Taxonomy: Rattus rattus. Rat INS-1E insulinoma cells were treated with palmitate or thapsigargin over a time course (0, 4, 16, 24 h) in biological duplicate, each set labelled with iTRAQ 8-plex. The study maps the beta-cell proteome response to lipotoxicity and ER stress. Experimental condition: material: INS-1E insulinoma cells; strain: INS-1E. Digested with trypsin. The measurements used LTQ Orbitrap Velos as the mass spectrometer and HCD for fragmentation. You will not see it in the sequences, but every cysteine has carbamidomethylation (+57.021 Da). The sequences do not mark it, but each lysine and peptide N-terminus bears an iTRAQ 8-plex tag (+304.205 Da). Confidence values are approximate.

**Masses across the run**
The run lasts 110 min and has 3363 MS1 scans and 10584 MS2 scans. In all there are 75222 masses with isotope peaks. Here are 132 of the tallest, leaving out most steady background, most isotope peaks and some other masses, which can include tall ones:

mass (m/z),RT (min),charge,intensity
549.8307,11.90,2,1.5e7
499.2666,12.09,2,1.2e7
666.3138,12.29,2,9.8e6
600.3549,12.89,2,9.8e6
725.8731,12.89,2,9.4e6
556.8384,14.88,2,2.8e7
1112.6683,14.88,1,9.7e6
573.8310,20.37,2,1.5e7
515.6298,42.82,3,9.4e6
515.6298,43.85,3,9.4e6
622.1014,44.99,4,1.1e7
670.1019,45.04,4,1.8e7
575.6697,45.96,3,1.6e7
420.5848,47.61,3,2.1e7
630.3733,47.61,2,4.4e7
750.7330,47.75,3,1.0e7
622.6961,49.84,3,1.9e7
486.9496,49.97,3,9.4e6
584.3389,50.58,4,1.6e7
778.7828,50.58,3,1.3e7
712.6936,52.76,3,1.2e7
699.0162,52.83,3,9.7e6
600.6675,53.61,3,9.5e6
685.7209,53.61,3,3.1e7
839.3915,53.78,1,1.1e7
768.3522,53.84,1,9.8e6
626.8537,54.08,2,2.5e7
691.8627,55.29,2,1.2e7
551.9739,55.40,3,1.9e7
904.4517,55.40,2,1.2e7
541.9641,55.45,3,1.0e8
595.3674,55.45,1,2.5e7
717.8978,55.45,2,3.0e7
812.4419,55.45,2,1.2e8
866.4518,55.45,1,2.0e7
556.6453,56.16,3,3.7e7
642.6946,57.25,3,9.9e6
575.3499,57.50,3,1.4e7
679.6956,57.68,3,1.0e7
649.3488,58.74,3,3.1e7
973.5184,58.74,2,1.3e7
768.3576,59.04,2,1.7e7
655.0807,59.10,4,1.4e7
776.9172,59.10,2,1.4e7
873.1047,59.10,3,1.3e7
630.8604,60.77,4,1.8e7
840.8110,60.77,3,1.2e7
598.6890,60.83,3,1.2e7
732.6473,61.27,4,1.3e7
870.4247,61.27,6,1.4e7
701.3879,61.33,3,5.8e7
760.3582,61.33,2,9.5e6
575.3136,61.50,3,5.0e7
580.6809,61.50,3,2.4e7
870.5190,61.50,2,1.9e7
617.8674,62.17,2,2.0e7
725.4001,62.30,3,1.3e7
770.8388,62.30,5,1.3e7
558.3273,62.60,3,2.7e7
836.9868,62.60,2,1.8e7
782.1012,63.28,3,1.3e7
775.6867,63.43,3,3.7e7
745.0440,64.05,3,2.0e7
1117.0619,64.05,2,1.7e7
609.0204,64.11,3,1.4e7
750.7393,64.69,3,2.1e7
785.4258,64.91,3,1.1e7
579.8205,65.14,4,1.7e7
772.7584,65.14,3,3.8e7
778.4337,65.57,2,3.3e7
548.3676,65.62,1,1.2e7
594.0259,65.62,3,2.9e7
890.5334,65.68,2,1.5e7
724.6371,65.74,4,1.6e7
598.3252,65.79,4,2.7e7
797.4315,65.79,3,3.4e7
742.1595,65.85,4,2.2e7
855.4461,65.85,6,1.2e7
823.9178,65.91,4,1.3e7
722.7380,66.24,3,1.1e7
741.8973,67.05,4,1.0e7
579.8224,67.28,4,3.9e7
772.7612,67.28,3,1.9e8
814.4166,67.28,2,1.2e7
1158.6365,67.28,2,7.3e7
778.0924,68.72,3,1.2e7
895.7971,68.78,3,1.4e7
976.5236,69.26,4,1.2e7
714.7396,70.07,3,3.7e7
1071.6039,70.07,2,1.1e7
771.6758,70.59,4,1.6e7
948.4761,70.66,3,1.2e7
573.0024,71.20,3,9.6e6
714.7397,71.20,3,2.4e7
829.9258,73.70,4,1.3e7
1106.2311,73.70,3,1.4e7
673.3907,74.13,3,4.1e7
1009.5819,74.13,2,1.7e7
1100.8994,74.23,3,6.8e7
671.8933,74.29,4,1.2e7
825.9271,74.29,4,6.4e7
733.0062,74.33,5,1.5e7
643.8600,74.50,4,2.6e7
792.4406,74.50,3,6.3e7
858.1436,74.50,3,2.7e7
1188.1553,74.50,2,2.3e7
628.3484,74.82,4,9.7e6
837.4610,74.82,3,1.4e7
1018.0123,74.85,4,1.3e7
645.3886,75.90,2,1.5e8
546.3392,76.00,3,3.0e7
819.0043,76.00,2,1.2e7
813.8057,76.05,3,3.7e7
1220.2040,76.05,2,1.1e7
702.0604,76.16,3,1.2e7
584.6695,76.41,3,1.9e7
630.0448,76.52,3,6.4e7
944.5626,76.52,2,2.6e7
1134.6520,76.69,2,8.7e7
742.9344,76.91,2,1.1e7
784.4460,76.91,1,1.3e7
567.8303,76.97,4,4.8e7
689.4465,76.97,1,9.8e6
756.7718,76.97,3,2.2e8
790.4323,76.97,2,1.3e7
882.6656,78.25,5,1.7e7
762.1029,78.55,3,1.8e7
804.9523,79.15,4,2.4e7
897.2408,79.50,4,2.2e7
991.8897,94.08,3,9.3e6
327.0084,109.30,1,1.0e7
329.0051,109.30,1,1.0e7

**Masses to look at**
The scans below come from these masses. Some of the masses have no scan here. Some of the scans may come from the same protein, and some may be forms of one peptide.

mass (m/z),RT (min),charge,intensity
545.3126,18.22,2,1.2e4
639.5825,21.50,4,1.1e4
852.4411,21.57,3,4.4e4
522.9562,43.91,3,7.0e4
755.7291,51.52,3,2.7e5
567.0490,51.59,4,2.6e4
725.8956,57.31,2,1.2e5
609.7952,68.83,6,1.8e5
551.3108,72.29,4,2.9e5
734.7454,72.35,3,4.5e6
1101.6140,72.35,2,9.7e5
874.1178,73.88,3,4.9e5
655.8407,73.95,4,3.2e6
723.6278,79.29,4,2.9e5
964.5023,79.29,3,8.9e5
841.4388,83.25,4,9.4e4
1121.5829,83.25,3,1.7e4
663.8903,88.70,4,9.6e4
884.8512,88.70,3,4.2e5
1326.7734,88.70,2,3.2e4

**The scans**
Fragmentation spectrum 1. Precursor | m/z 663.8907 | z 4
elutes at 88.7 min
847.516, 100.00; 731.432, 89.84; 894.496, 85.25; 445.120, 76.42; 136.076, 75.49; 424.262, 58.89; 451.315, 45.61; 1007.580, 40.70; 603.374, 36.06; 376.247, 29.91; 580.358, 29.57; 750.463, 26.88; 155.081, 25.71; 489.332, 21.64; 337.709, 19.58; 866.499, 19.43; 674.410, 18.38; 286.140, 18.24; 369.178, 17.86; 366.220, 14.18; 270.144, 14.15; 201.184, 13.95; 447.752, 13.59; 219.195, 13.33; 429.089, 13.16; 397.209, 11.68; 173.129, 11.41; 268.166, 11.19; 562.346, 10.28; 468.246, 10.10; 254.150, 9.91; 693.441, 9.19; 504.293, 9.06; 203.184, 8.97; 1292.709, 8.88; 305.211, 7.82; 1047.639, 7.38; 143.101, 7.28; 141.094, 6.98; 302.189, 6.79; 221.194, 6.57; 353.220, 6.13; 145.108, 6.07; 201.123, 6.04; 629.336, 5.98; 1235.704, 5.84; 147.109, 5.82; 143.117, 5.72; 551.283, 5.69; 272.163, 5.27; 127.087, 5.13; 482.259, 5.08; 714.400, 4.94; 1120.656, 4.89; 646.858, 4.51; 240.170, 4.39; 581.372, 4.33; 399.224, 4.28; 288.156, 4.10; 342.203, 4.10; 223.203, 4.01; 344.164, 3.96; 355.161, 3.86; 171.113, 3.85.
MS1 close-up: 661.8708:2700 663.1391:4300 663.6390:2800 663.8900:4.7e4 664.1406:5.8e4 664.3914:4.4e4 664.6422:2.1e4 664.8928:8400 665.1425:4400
Likeliest peptide: ALNAGYILN(deam)GLTVSIPGLEK (90%)
Marked peaks: y1 (451.315); y2 (580.358); y3 (693.441); y4 (750.463); y5 (847.516); y5 2+ (424.262); y7 (1047.639); b1 (376.247); b2 (489.332); b3 (603.374); b4 (674.410); b5 (731.432); b6 (894.496); b7 (1007.580); b8 (1120.656); b10 (1292.709); y2-H2O (562.346); b5-NH3 (714.400); a6 (866.499); internal PG-CO (127.087); internal GL-CO (143.117); internal PG (155.081); internal GL (171.113); internal TV-CO (173.129); internal TV (201.123); internal GLT-H2O (254.150); internal IPG (268.166); internal TVS-H2O (270.144); internal GLT (272.163); internal LN(deam)G (286.140); internal TVS (288.156); internal ILN(deam) (342.203); internal PGLE (397.209); internal ILN(deam)G (399.224); Imm-Y (136.076); tag ion (305.211)

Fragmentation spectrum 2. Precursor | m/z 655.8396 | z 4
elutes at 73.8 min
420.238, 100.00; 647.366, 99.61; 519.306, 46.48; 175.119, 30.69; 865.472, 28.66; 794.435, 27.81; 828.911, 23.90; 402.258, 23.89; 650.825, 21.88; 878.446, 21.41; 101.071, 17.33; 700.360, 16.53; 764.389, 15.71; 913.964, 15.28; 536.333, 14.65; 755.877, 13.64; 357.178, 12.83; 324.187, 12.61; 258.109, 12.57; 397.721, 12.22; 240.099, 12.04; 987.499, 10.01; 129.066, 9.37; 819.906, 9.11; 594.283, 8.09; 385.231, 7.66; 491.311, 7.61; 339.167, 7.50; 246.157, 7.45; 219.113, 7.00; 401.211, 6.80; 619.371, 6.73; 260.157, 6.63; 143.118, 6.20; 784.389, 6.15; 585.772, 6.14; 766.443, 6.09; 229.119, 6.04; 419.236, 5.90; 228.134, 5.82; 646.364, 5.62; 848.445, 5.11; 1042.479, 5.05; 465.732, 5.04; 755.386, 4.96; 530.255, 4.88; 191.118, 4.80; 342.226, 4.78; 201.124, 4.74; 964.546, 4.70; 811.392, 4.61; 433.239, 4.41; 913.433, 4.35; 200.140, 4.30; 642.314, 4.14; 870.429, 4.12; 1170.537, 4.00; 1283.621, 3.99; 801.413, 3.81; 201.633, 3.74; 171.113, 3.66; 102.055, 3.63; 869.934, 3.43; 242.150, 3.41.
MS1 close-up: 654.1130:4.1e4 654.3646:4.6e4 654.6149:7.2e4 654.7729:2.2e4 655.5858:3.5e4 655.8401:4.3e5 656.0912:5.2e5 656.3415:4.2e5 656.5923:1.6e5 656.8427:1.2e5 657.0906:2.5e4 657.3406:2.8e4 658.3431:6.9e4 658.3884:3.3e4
Likeliest peptide: DVQFAVEQVLQEEHFDARR (99%)
Marked peaks: y1 (175.119); y3 (402.258); y3 2+ (201.633); y6 (801.413); y6 2+ (401.211); y7 2+ (465.732); y8 2+ (530.255); y9 2+ (594.283); y10 2+ (650.825); y11 2+ (700.360); y12 2+ (764.389); y13 2+ (828.911); y14 2+ (878.446); y15 2+ (913.964); y16 2+ (987.499); b1 (420.238); b2 (519.306); b3 (647.366); b4 (794.435); b5 (865.472); b6 (964.546); y3-NH3 (385.231); y6-NH3 (784.389); y7-NH3 (913.433); y8-NH3 (1042.479); y9-NH3 (1170.537); y9-NH3 2+ (585.772); y10-NH3 (1283.621); y10-NH3 2+ (642.314); y12-H2O 2+ (755.386); y12-NH3 2+ (755.877); y13-H2O 2+ (819.906); y14-NH3 2+ (869.934); b5-NH3 (848.445); a2 (491.311); a3 (619.371); a4 (766.443); internal AV-CO (143.118); internal AV (171.113); internal FA-CO (191.118); internal VQ-CO (200.140); internal VE-CO (201.124); internal FA (219.113); internal VQ (228.134); internal VE (229.119); internal EQ-H2O (240.099); internal LQ (242.150); internal EQ (258.109); internal VEQ-H2O (339.167); internal VEQ (357.178); Imm-Q (101.071); Imm-E (102.055); y14-NH3 2+ iso1 (870.429)

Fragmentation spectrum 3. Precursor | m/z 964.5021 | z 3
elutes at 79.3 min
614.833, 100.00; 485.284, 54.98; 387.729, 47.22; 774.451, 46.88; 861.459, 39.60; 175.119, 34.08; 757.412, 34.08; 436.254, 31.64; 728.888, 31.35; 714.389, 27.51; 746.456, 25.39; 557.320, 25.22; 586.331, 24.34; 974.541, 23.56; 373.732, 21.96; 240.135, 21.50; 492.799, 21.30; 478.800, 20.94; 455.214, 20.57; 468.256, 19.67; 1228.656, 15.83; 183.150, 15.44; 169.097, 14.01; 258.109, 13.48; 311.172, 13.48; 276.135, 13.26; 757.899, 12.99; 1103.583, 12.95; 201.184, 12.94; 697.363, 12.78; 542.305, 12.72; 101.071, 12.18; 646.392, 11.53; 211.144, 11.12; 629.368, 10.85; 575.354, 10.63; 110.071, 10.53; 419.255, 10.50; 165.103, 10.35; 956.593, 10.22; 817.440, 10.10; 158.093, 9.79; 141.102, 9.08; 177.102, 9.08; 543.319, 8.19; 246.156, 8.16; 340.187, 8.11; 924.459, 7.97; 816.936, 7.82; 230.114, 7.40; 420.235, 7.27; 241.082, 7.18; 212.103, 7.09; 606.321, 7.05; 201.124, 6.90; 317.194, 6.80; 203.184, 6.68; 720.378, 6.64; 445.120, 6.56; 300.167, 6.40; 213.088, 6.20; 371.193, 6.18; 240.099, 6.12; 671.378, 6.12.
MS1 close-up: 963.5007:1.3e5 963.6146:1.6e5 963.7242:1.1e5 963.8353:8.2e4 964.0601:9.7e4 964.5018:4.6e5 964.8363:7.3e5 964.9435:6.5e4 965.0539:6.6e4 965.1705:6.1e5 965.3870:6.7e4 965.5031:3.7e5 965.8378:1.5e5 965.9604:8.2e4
Likeliest peptide: NRAQPLEDLDGFQELFQTPAAAR (99%)
Marked peaks: y1 (175.119); y2 (246.156); y3 (317.194); y5 (485.284); y6 (586.331); y7 (714.389); y8 (861.459); y9 (974.541); y10 (1103.583); b1 (419.255); b2 (575.354); b3 (646.392); b4 (774.451); b4 2+ (387.729); b5 2+ (436.254); b6 2+ (492.799); b7 2+ (557.320); b8 (1228.656); b8 2+ (614.833); b9 2+ (671.378); b10 2+ (728.888); y1-NH3 (158.093); y3-NH3 (300.167); y5-NH3 (468.256); y7-NH3 (697.363); b3-NH3 (629.368); b8-NH3 2+ (606.321); b10-NH3 2+ (720.378); a4 (746.456); internal PA-CO (141.102); internal PA (169.097); internal PL-CO (183.150); internal PL (211.144); internal QT-H2O (212.103); internal QT (230.114); internal QE-H2O (240.099); internal PAA (240.135); internal QE (258.109); internal FQ (276.135); internal PAAA (311.172); internal PLE (340.187); internal QEL (371.193); internal PLED (455.214); Imm-Q (101.071)

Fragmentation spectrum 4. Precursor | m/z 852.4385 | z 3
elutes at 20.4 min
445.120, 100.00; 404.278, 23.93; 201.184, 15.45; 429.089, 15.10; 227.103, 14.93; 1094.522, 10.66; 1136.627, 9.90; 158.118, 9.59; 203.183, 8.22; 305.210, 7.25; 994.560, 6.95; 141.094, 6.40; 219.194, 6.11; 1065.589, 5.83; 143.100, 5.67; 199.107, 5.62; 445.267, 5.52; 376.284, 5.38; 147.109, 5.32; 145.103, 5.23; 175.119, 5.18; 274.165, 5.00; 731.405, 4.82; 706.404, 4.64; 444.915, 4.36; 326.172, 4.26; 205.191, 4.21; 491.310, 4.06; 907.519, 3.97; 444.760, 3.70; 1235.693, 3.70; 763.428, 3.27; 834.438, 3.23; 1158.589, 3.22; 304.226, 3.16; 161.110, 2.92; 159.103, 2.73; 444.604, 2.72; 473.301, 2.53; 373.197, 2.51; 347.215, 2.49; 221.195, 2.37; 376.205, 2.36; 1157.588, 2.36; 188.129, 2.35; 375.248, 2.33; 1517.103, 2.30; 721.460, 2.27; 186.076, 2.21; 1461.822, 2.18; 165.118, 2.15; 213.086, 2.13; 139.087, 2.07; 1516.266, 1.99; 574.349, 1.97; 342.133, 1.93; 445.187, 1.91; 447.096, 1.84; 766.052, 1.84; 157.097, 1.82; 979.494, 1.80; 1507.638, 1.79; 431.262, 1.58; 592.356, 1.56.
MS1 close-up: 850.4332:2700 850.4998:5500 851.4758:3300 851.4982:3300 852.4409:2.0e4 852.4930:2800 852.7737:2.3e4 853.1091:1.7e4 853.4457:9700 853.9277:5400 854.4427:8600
Likeliest peptide: VSTNGSEDPEVAASGENKR (99%)
Marked peaks: y1 (175.119); y3 (721.460); y5 (907.519); y6 (994.560); y7 (1065.589); y8 (1136.627); y9 (1235.693); y11 2+ (731.405); b1 (404.278); b2 (491.310); b3 (592.356); b4 (706.404); b5 (763.428); b7 (979.494); b8 (1094.522); y5-H2O 2+ (445.267); b2-H2O (473.301); b3-H2O (574.349); a1 (376.284); internal PEV (326.172); internal EDP (342.133); tag ion (305.210)

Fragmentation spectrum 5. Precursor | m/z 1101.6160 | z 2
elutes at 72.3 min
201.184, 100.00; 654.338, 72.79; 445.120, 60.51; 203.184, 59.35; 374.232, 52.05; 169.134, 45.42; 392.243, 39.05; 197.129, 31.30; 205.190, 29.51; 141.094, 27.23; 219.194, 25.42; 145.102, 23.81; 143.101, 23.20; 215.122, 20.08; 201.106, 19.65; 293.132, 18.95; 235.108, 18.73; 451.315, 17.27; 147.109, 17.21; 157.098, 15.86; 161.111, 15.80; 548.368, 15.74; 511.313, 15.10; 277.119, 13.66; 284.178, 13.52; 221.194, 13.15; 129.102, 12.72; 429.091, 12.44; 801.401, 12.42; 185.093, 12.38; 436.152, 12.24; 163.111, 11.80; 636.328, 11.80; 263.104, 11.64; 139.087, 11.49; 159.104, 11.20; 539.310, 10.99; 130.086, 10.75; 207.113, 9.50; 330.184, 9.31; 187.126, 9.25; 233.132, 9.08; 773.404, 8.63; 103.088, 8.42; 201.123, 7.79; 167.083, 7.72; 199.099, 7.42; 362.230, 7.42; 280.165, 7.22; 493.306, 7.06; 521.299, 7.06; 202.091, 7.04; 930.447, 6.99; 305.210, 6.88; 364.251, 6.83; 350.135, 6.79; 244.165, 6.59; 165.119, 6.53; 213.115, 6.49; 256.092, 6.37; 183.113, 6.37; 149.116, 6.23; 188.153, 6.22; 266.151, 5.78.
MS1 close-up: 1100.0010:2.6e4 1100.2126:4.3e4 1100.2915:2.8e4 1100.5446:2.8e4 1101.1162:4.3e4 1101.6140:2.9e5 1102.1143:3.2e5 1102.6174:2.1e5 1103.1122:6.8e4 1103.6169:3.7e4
Likeliest peptide: SFDFEGSLSPVIAPK (99%)
Marked peaks: y1 (451.315); y2 (548.368); b1 (392.243); b2 (539.310); b3 (654.338); b4 (801.401); b5 (930.447); b2-H2O (521.299); b3-H2O (636.328); a1 (364.251); a2 (511.313); a4 (773.404); tag ion (305.210)

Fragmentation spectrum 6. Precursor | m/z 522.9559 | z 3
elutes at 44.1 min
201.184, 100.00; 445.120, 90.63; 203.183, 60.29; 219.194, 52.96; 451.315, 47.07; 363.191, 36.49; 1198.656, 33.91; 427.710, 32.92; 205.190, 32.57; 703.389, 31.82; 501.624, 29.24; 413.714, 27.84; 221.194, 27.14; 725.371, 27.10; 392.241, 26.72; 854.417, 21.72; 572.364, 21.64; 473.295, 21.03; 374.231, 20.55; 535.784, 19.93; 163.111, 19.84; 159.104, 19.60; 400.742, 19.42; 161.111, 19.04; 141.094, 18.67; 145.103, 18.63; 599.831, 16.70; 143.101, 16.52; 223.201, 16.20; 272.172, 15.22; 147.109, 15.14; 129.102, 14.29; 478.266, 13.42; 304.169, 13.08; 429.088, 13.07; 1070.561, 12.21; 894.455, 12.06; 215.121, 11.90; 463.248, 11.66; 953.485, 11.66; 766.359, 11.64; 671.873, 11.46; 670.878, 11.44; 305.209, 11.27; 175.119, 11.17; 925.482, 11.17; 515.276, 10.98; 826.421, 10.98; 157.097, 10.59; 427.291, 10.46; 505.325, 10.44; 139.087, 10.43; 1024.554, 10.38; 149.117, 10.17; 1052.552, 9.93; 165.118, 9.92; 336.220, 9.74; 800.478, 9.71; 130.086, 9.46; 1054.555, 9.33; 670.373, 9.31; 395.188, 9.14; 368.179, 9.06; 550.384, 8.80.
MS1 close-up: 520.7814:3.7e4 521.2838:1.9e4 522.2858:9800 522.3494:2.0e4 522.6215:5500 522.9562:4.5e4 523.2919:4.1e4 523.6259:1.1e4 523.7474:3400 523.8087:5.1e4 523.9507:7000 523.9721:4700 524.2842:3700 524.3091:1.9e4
Likeliest peptide: no peptide assigned

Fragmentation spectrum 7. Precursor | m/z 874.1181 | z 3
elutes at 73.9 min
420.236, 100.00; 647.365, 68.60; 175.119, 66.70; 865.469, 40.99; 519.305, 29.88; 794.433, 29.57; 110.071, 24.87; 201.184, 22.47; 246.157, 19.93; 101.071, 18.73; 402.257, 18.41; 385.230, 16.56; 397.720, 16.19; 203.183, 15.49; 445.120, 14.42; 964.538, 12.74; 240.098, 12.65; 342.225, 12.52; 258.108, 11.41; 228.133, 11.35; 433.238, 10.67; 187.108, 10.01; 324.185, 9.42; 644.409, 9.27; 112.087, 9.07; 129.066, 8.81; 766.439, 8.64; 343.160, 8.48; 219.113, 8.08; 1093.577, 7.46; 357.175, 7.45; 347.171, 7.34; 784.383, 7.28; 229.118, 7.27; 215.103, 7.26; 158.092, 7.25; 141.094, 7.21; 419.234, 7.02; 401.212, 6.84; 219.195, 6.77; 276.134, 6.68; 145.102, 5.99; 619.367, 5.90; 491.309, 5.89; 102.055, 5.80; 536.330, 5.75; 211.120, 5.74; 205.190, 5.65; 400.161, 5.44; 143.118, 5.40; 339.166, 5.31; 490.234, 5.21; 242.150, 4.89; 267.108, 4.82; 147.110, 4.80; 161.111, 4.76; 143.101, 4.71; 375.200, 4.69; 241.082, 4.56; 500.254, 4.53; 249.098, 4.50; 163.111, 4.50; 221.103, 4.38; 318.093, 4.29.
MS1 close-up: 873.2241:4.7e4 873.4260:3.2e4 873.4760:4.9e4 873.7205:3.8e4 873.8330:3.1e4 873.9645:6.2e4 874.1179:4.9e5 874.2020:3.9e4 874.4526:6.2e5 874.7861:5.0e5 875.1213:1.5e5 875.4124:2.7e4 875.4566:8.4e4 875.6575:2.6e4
Same neutral mass as scan 2, at another charge and at about the same time. Recurring here: scan 2's b2, b3, b4, b5, b6, y1, y3 and y6 2+.
Likeliest peptide: DVQFAVEQVLQEEHFDARR (99%)
Marked peaks: y1 (175.119); y3 (402.257); y6 2+ (401.212); b1 (420.236); b2 (519.305); b3 (647.365); b4 (794.433); b5 (865.469); b6 (964.538); b7 (1093.577); y1-NH3 (158.092); y3-NH3 (385.230); y4-NH3 (500.254); y6-NH3 (784.383); a2 (491.309); a3 (619.367); a4 (766.439); internal FA (219.113); internal VQ (228.133); internal VE (229.118); internal EQ-H2O (240.098); internal LQ (242.150); internal EH-H2O (249.098); internal EQ (258.108); internal EH (267.108); internal QF (276.134); internal VEQ-H2O (339.166); internal QFA (347.171); internal VEQ (357.175); internal VQF (375.200); internal HFD (400.161); internal FDAR (490.234); Imm-Q (101.071); Imm-E (102.055); Imm-H (110.071); Imm-R-NH3 (112.087)

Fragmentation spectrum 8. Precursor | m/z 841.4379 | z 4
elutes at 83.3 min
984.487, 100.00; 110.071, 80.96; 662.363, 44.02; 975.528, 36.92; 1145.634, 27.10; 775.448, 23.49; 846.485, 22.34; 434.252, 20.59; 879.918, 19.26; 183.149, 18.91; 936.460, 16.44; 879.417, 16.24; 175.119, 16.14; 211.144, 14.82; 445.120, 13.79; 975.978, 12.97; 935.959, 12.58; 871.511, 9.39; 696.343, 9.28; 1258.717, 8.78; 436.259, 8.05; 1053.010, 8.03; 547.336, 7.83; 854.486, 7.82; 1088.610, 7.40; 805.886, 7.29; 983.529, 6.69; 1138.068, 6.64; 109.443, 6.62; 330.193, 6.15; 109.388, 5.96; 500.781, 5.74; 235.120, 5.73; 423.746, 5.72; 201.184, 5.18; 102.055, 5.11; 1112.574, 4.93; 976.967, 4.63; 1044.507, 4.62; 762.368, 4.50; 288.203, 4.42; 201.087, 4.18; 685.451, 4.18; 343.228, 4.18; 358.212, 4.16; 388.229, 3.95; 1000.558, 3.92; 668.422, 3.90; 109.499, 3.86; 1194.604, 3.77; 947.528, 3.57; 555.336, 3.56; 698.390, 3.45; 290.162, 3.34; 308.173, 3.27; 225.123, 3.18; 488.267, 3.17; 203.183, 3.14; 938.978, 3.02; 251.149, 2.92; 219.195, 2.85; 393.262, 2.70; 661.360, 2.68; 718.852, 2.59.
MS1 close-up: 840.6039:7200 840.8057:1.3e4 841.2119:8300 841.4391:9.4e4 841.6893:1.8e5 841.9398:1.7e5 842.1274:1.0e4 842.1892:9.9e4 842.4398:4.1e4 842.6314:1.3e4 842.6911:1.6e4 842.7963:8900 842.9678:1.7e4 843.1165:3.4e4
Likeliest peptide: ELDLAELGLHPLFSSCFEEGELQRLR (99%)
Marked peaks: y1 (175.119); y2 (288.203); y5 (685.451); y5 2+ (343.228); y7 (871.511); y7 2+ (436.259); y8 (1000.558); y8 2+ (500.781); y11 2+ (718.852); y12 2+ (762.368); y13 2+ (805.886); y14 2+ (879.417); y15 2+ (935.959); y16 2+ (984.487); y17 2+ (1053.010); y19 2+ (1138.068); y20 2+ (1194.604); b1 (434.252); b2 (547.336); b3 (662.363); b4 (775.448); b5 (846.485); b6 (975.528); b7 (1088.610); b8 (1145.634); b9 (1258.717); b10 2+ (698.390); y4-NH3 (555.336); y5-NH3 (668.422); y7-NH3 (854.486); y8-NH3 (983.529); y9-NH3 (1112.574); y16-NH3 2+ (975.978); y17-NH3 2+ (1044.507); a6 (947.528); internal PL-CO (183.149); internal AE (201.087); internal PL (211.144); internal HP (235.120); internal LH (251.149); internal GLH (308.173); internal PLF (358.212); Imm-E (102.055); Imm-H (110.071); y14 2+ iso1 (879.918); y15 2+ iso1 (936.460)

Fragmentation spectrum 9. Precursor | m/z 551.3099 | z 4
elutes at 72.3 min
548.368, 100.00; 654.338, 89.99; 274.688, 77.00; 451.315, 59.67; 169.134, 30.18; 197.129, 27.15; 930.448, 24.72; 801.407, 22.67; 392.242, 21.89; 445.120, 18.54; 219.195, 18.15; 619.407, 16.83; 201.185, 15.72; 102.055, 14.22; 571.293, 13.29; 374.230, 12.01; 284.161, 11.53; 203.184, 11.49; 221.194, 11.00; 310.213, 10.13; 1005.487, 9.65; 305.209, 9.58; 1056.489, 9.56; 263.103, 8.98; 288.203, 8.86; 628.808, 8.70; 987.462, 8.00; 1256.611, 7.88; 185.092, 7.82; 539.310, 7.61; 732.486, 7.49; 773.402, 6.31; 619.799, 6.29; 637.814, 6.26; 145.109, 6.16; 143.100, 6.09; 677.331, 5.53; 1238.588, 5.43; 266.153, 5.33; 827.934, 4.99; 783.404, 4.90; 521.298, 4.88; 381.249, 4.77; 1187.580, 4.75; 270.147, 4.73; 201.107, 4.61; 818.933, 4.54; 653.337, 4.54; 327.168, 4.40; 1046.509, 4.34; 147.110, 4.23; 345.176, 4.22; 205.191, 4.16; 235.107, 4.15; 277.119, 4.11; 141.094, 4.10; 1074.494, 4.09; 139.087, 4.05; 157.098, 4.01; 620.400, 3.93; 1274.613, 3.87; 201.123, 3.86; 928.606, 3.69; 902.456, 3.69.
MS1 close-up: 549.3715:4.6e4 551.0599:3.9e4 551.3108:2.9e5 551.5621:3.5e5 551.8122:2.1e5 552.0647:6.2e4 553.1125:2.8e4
Same neutral mass as scan 5, at another charge and at about the same time. Recurring here: scan 5's b1, b2, b3, b4, b5, y1 and y2.
Likeliest peptide: SFDFEGSLSPVIAPK (99%)
Marked peaks: y1 (451.315); y2 (548.368); y2 2+ (274.688); y3 (619.407); y4 (732.486); y6 (928.606); b1 (392.242); b2 (539.310); b3 (654.338); b4 (801.407); b5 (930.448); b6 (987.462); b7 (1074.494); b8 (1187.580); b9 (1274.613); b2-H2O (521.298); b4-H2O (783.404); b7-H2O (1056.489); b9-H2O (1256.611); a4 (773.402); a5 (902.456); a7 (1046.509); internal SP-CO (157.098); internal PV-CO (169.134); internal SP (185.092); internal PV (197.129); internal SL (201.123); internal FD-CO (235.107); internal FD (263.103); internal SPV-H2O (266.153); internal FE (277.119); internal SPV (284.161); internal PVI (310.213); internal GSLS (345.176); internal PVIA (381.249); Imm-E (102.055); tag ion (305.209); y3 iso1 (620.400)

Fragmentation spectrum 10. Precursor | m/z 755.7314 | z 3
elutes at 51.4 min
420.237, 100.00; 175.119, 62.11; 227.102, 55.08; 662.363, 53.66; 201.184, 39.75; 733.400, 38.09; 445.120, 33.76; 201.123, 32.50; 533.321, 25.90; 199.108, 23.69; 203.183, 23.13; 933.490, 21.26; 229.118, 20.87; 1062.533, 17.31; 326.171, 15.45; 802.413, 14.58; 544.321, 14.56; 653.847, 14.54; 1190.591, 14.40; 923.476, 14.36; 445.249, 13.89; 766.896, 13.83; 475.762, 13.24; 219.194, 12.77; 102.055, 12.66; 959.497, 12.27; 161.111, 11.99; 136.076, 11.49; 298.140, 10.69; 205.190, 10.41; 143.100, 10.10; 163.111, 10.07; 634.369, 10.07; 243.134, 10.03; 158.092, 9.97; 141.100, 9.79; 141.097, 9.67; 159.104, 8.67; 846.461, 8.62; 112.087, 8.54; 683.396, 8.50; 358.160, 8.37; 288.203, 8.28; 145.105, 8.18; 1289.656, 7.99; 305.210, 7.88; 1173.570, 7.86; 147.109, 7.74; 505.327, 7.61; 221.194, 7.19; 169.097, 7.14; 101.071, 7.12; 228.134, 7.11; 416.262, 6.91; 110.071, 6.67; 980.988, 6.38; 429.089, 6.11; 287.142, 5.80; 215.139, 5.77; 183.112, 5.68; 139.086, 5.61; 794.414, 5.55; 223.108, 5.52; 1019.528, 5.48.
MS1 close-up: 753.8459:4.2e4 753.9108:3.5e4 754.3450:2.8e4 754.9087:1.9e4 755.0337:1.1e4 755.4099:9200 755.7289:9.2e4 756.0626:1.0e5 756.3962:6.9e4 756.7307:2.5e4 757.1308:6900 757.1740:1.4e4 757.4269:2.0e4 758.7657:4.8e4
Likeliest peptide: DLEAPEVQESYRQQLR (99%)
Marked peaks: y1 (175.119); y2 (288.203); y3 (416.262); y4 (544.321); y7 2+ (475.762); y10 2+ (653.847); y12 2+ (766.896); y13 2+ (802.413); y15 2+ (923.476); b1 (420.237); b2 (533.321); b3 (662.363); b4 (733.400); b6 (959.497); y1-NH3 (158.092); y5-NH3 (683.396); y6-NH3 (846.461); y7-NH3 (933.490); y8-NH3 (1062.533); y9-NH3 (1190.591); y10-NH3 (1289.656); b14-NH3 2+ (980.988); a2 (505.327); a3 (634.369); internal AP-CO (141.100); internal AP (169.097); internal PE-CO (199.108); internal EV-CO (201.123); internal LE-CO (215.139); internal PE (227.102); internal VQ (228.134); internal EV (229.118); internal LE (243.134); internal EAP (298.140); internal PEV (326.171); Imm-Q (101.071); Imm-E (102.055); Imm-R-NH3 (112.087); Imm-Y (136.076); tag ion (305.210)

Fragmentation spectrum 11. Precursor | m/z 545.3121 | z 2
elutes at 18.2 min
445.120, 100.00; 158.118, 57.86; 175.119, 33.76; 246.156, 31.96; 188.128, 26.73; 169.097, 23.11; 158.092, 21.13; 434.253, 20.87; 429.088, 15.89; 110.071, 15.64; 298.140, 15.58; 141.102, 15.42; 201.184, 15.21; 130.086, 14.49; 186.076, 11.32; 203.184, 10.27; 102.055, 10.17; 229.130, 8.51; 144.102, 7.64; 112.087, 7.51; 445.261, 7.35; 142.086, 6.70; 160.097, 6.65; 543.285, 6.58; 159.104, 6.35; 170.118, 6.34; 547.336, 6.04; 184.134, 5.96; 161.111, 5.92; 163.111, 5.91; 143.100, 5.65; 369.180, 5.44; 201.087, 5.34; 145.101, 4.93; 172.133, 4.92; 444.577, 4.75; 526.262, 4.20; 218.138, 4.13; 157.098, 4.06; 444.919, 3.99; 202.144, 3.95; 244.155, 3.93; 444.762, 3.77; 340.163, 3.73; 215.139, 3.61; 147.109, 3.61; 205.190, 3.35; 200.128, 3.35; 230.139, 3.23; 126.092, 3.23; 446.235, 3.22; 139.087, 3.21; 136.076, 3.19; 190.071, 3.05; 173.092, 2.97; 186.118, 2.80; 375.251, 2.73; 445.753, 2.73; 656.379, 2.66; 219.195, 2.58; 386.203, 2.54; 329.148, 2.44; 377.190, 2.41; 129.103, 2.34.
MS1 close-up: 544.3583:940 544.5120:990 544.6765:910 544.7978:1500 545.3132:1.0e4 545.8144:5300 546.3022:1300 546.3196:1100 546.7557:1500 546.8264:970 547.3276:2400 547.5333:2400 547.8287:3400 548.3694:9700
Likeliest peptide: ELPAEAR (90%)
Marked peaks: y1 (175.119); y2 (246.156); y4 (446.235); y5 (543.285); y6 (656.379); b1 (434.253); b2 (547.336); y1-NH3 (158.092); y2-NH3 (229.130); y5-NH3 (526.262); internal PAE (298.140); internal PAEA (369.180); Imm-E (102.055); Imm-R-NH3 (112.087)

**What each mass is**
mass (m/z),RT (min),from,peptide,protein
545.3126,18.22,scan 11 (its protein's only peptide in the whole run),ELPAEAR,Uncharacterized protein C19orf44 homolog (Q6AXP1) (rests on one peptide)
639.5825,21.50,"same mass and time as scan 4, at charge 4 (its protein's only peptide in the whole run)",VSTNGSEDPEVAASGENKR,Itch (rests on one peptide)
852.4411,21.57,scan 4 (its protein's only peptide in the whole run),VSTNGSEDPEVAASGENKR,Itch (rests on one peptide)
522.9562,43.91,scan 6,no label,-
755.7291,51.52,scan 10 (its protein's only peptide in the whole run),DLEAPEVQESYRQQLR,Bag6 (rests on one peptide)
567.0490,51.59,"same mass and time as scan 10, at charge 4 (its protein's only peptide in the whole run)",DLEAPEVQESYRQQLR,Bag6 (rests on one peptide)
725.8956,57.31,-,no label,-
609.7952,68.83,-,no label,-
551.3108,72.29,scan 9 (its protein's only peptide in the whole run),SFDFEGSLSPVIAPK,Anapc1 (rests on one peptide)
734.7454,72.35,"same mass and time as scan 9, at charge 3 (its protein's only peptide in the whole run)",SFDFEGSLSPVIAPK,Anapc1 (rests on one peptide)
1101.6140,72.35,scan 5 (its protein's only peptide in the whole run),SFDFEGSLSPVIAPK,Anapc1 (rests on one peptide)
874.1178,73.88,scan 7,DVQFAVEQVLQEEHFDARR,Apeh
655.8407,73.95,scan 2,DVQFAVEQVLQEEHFDARR,Apeh
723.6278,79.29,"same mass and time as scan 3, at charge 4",NRAQPLEDLDGFQELFQTPAAAR,Mki67
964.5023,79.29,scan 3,NRAQPLEDLDGFQELFQTPAAAR,Mki67
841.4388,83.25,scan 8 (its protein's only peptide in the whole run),ELDLAELGLHPLFSSCFEEGELQRLR,Ddx54 (rests on one peptide)
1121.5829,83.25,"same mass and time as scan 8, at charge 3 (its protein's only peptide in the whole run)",ELDLAELGLHPLFSSCFEEGELQRLR,Ddx54 (rests on one peptide)
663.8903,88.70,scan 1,ALNAGYILN(deam)GLTVSIPGLEK,Copg1
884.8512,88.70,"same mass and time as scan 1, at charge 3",ALNAGYILN(deam)GLTVSIPGLEK,Copg1
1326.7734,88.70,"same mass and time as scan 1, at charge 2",ALNAGYILN(deam)GLTVSIPGLEK,Copg1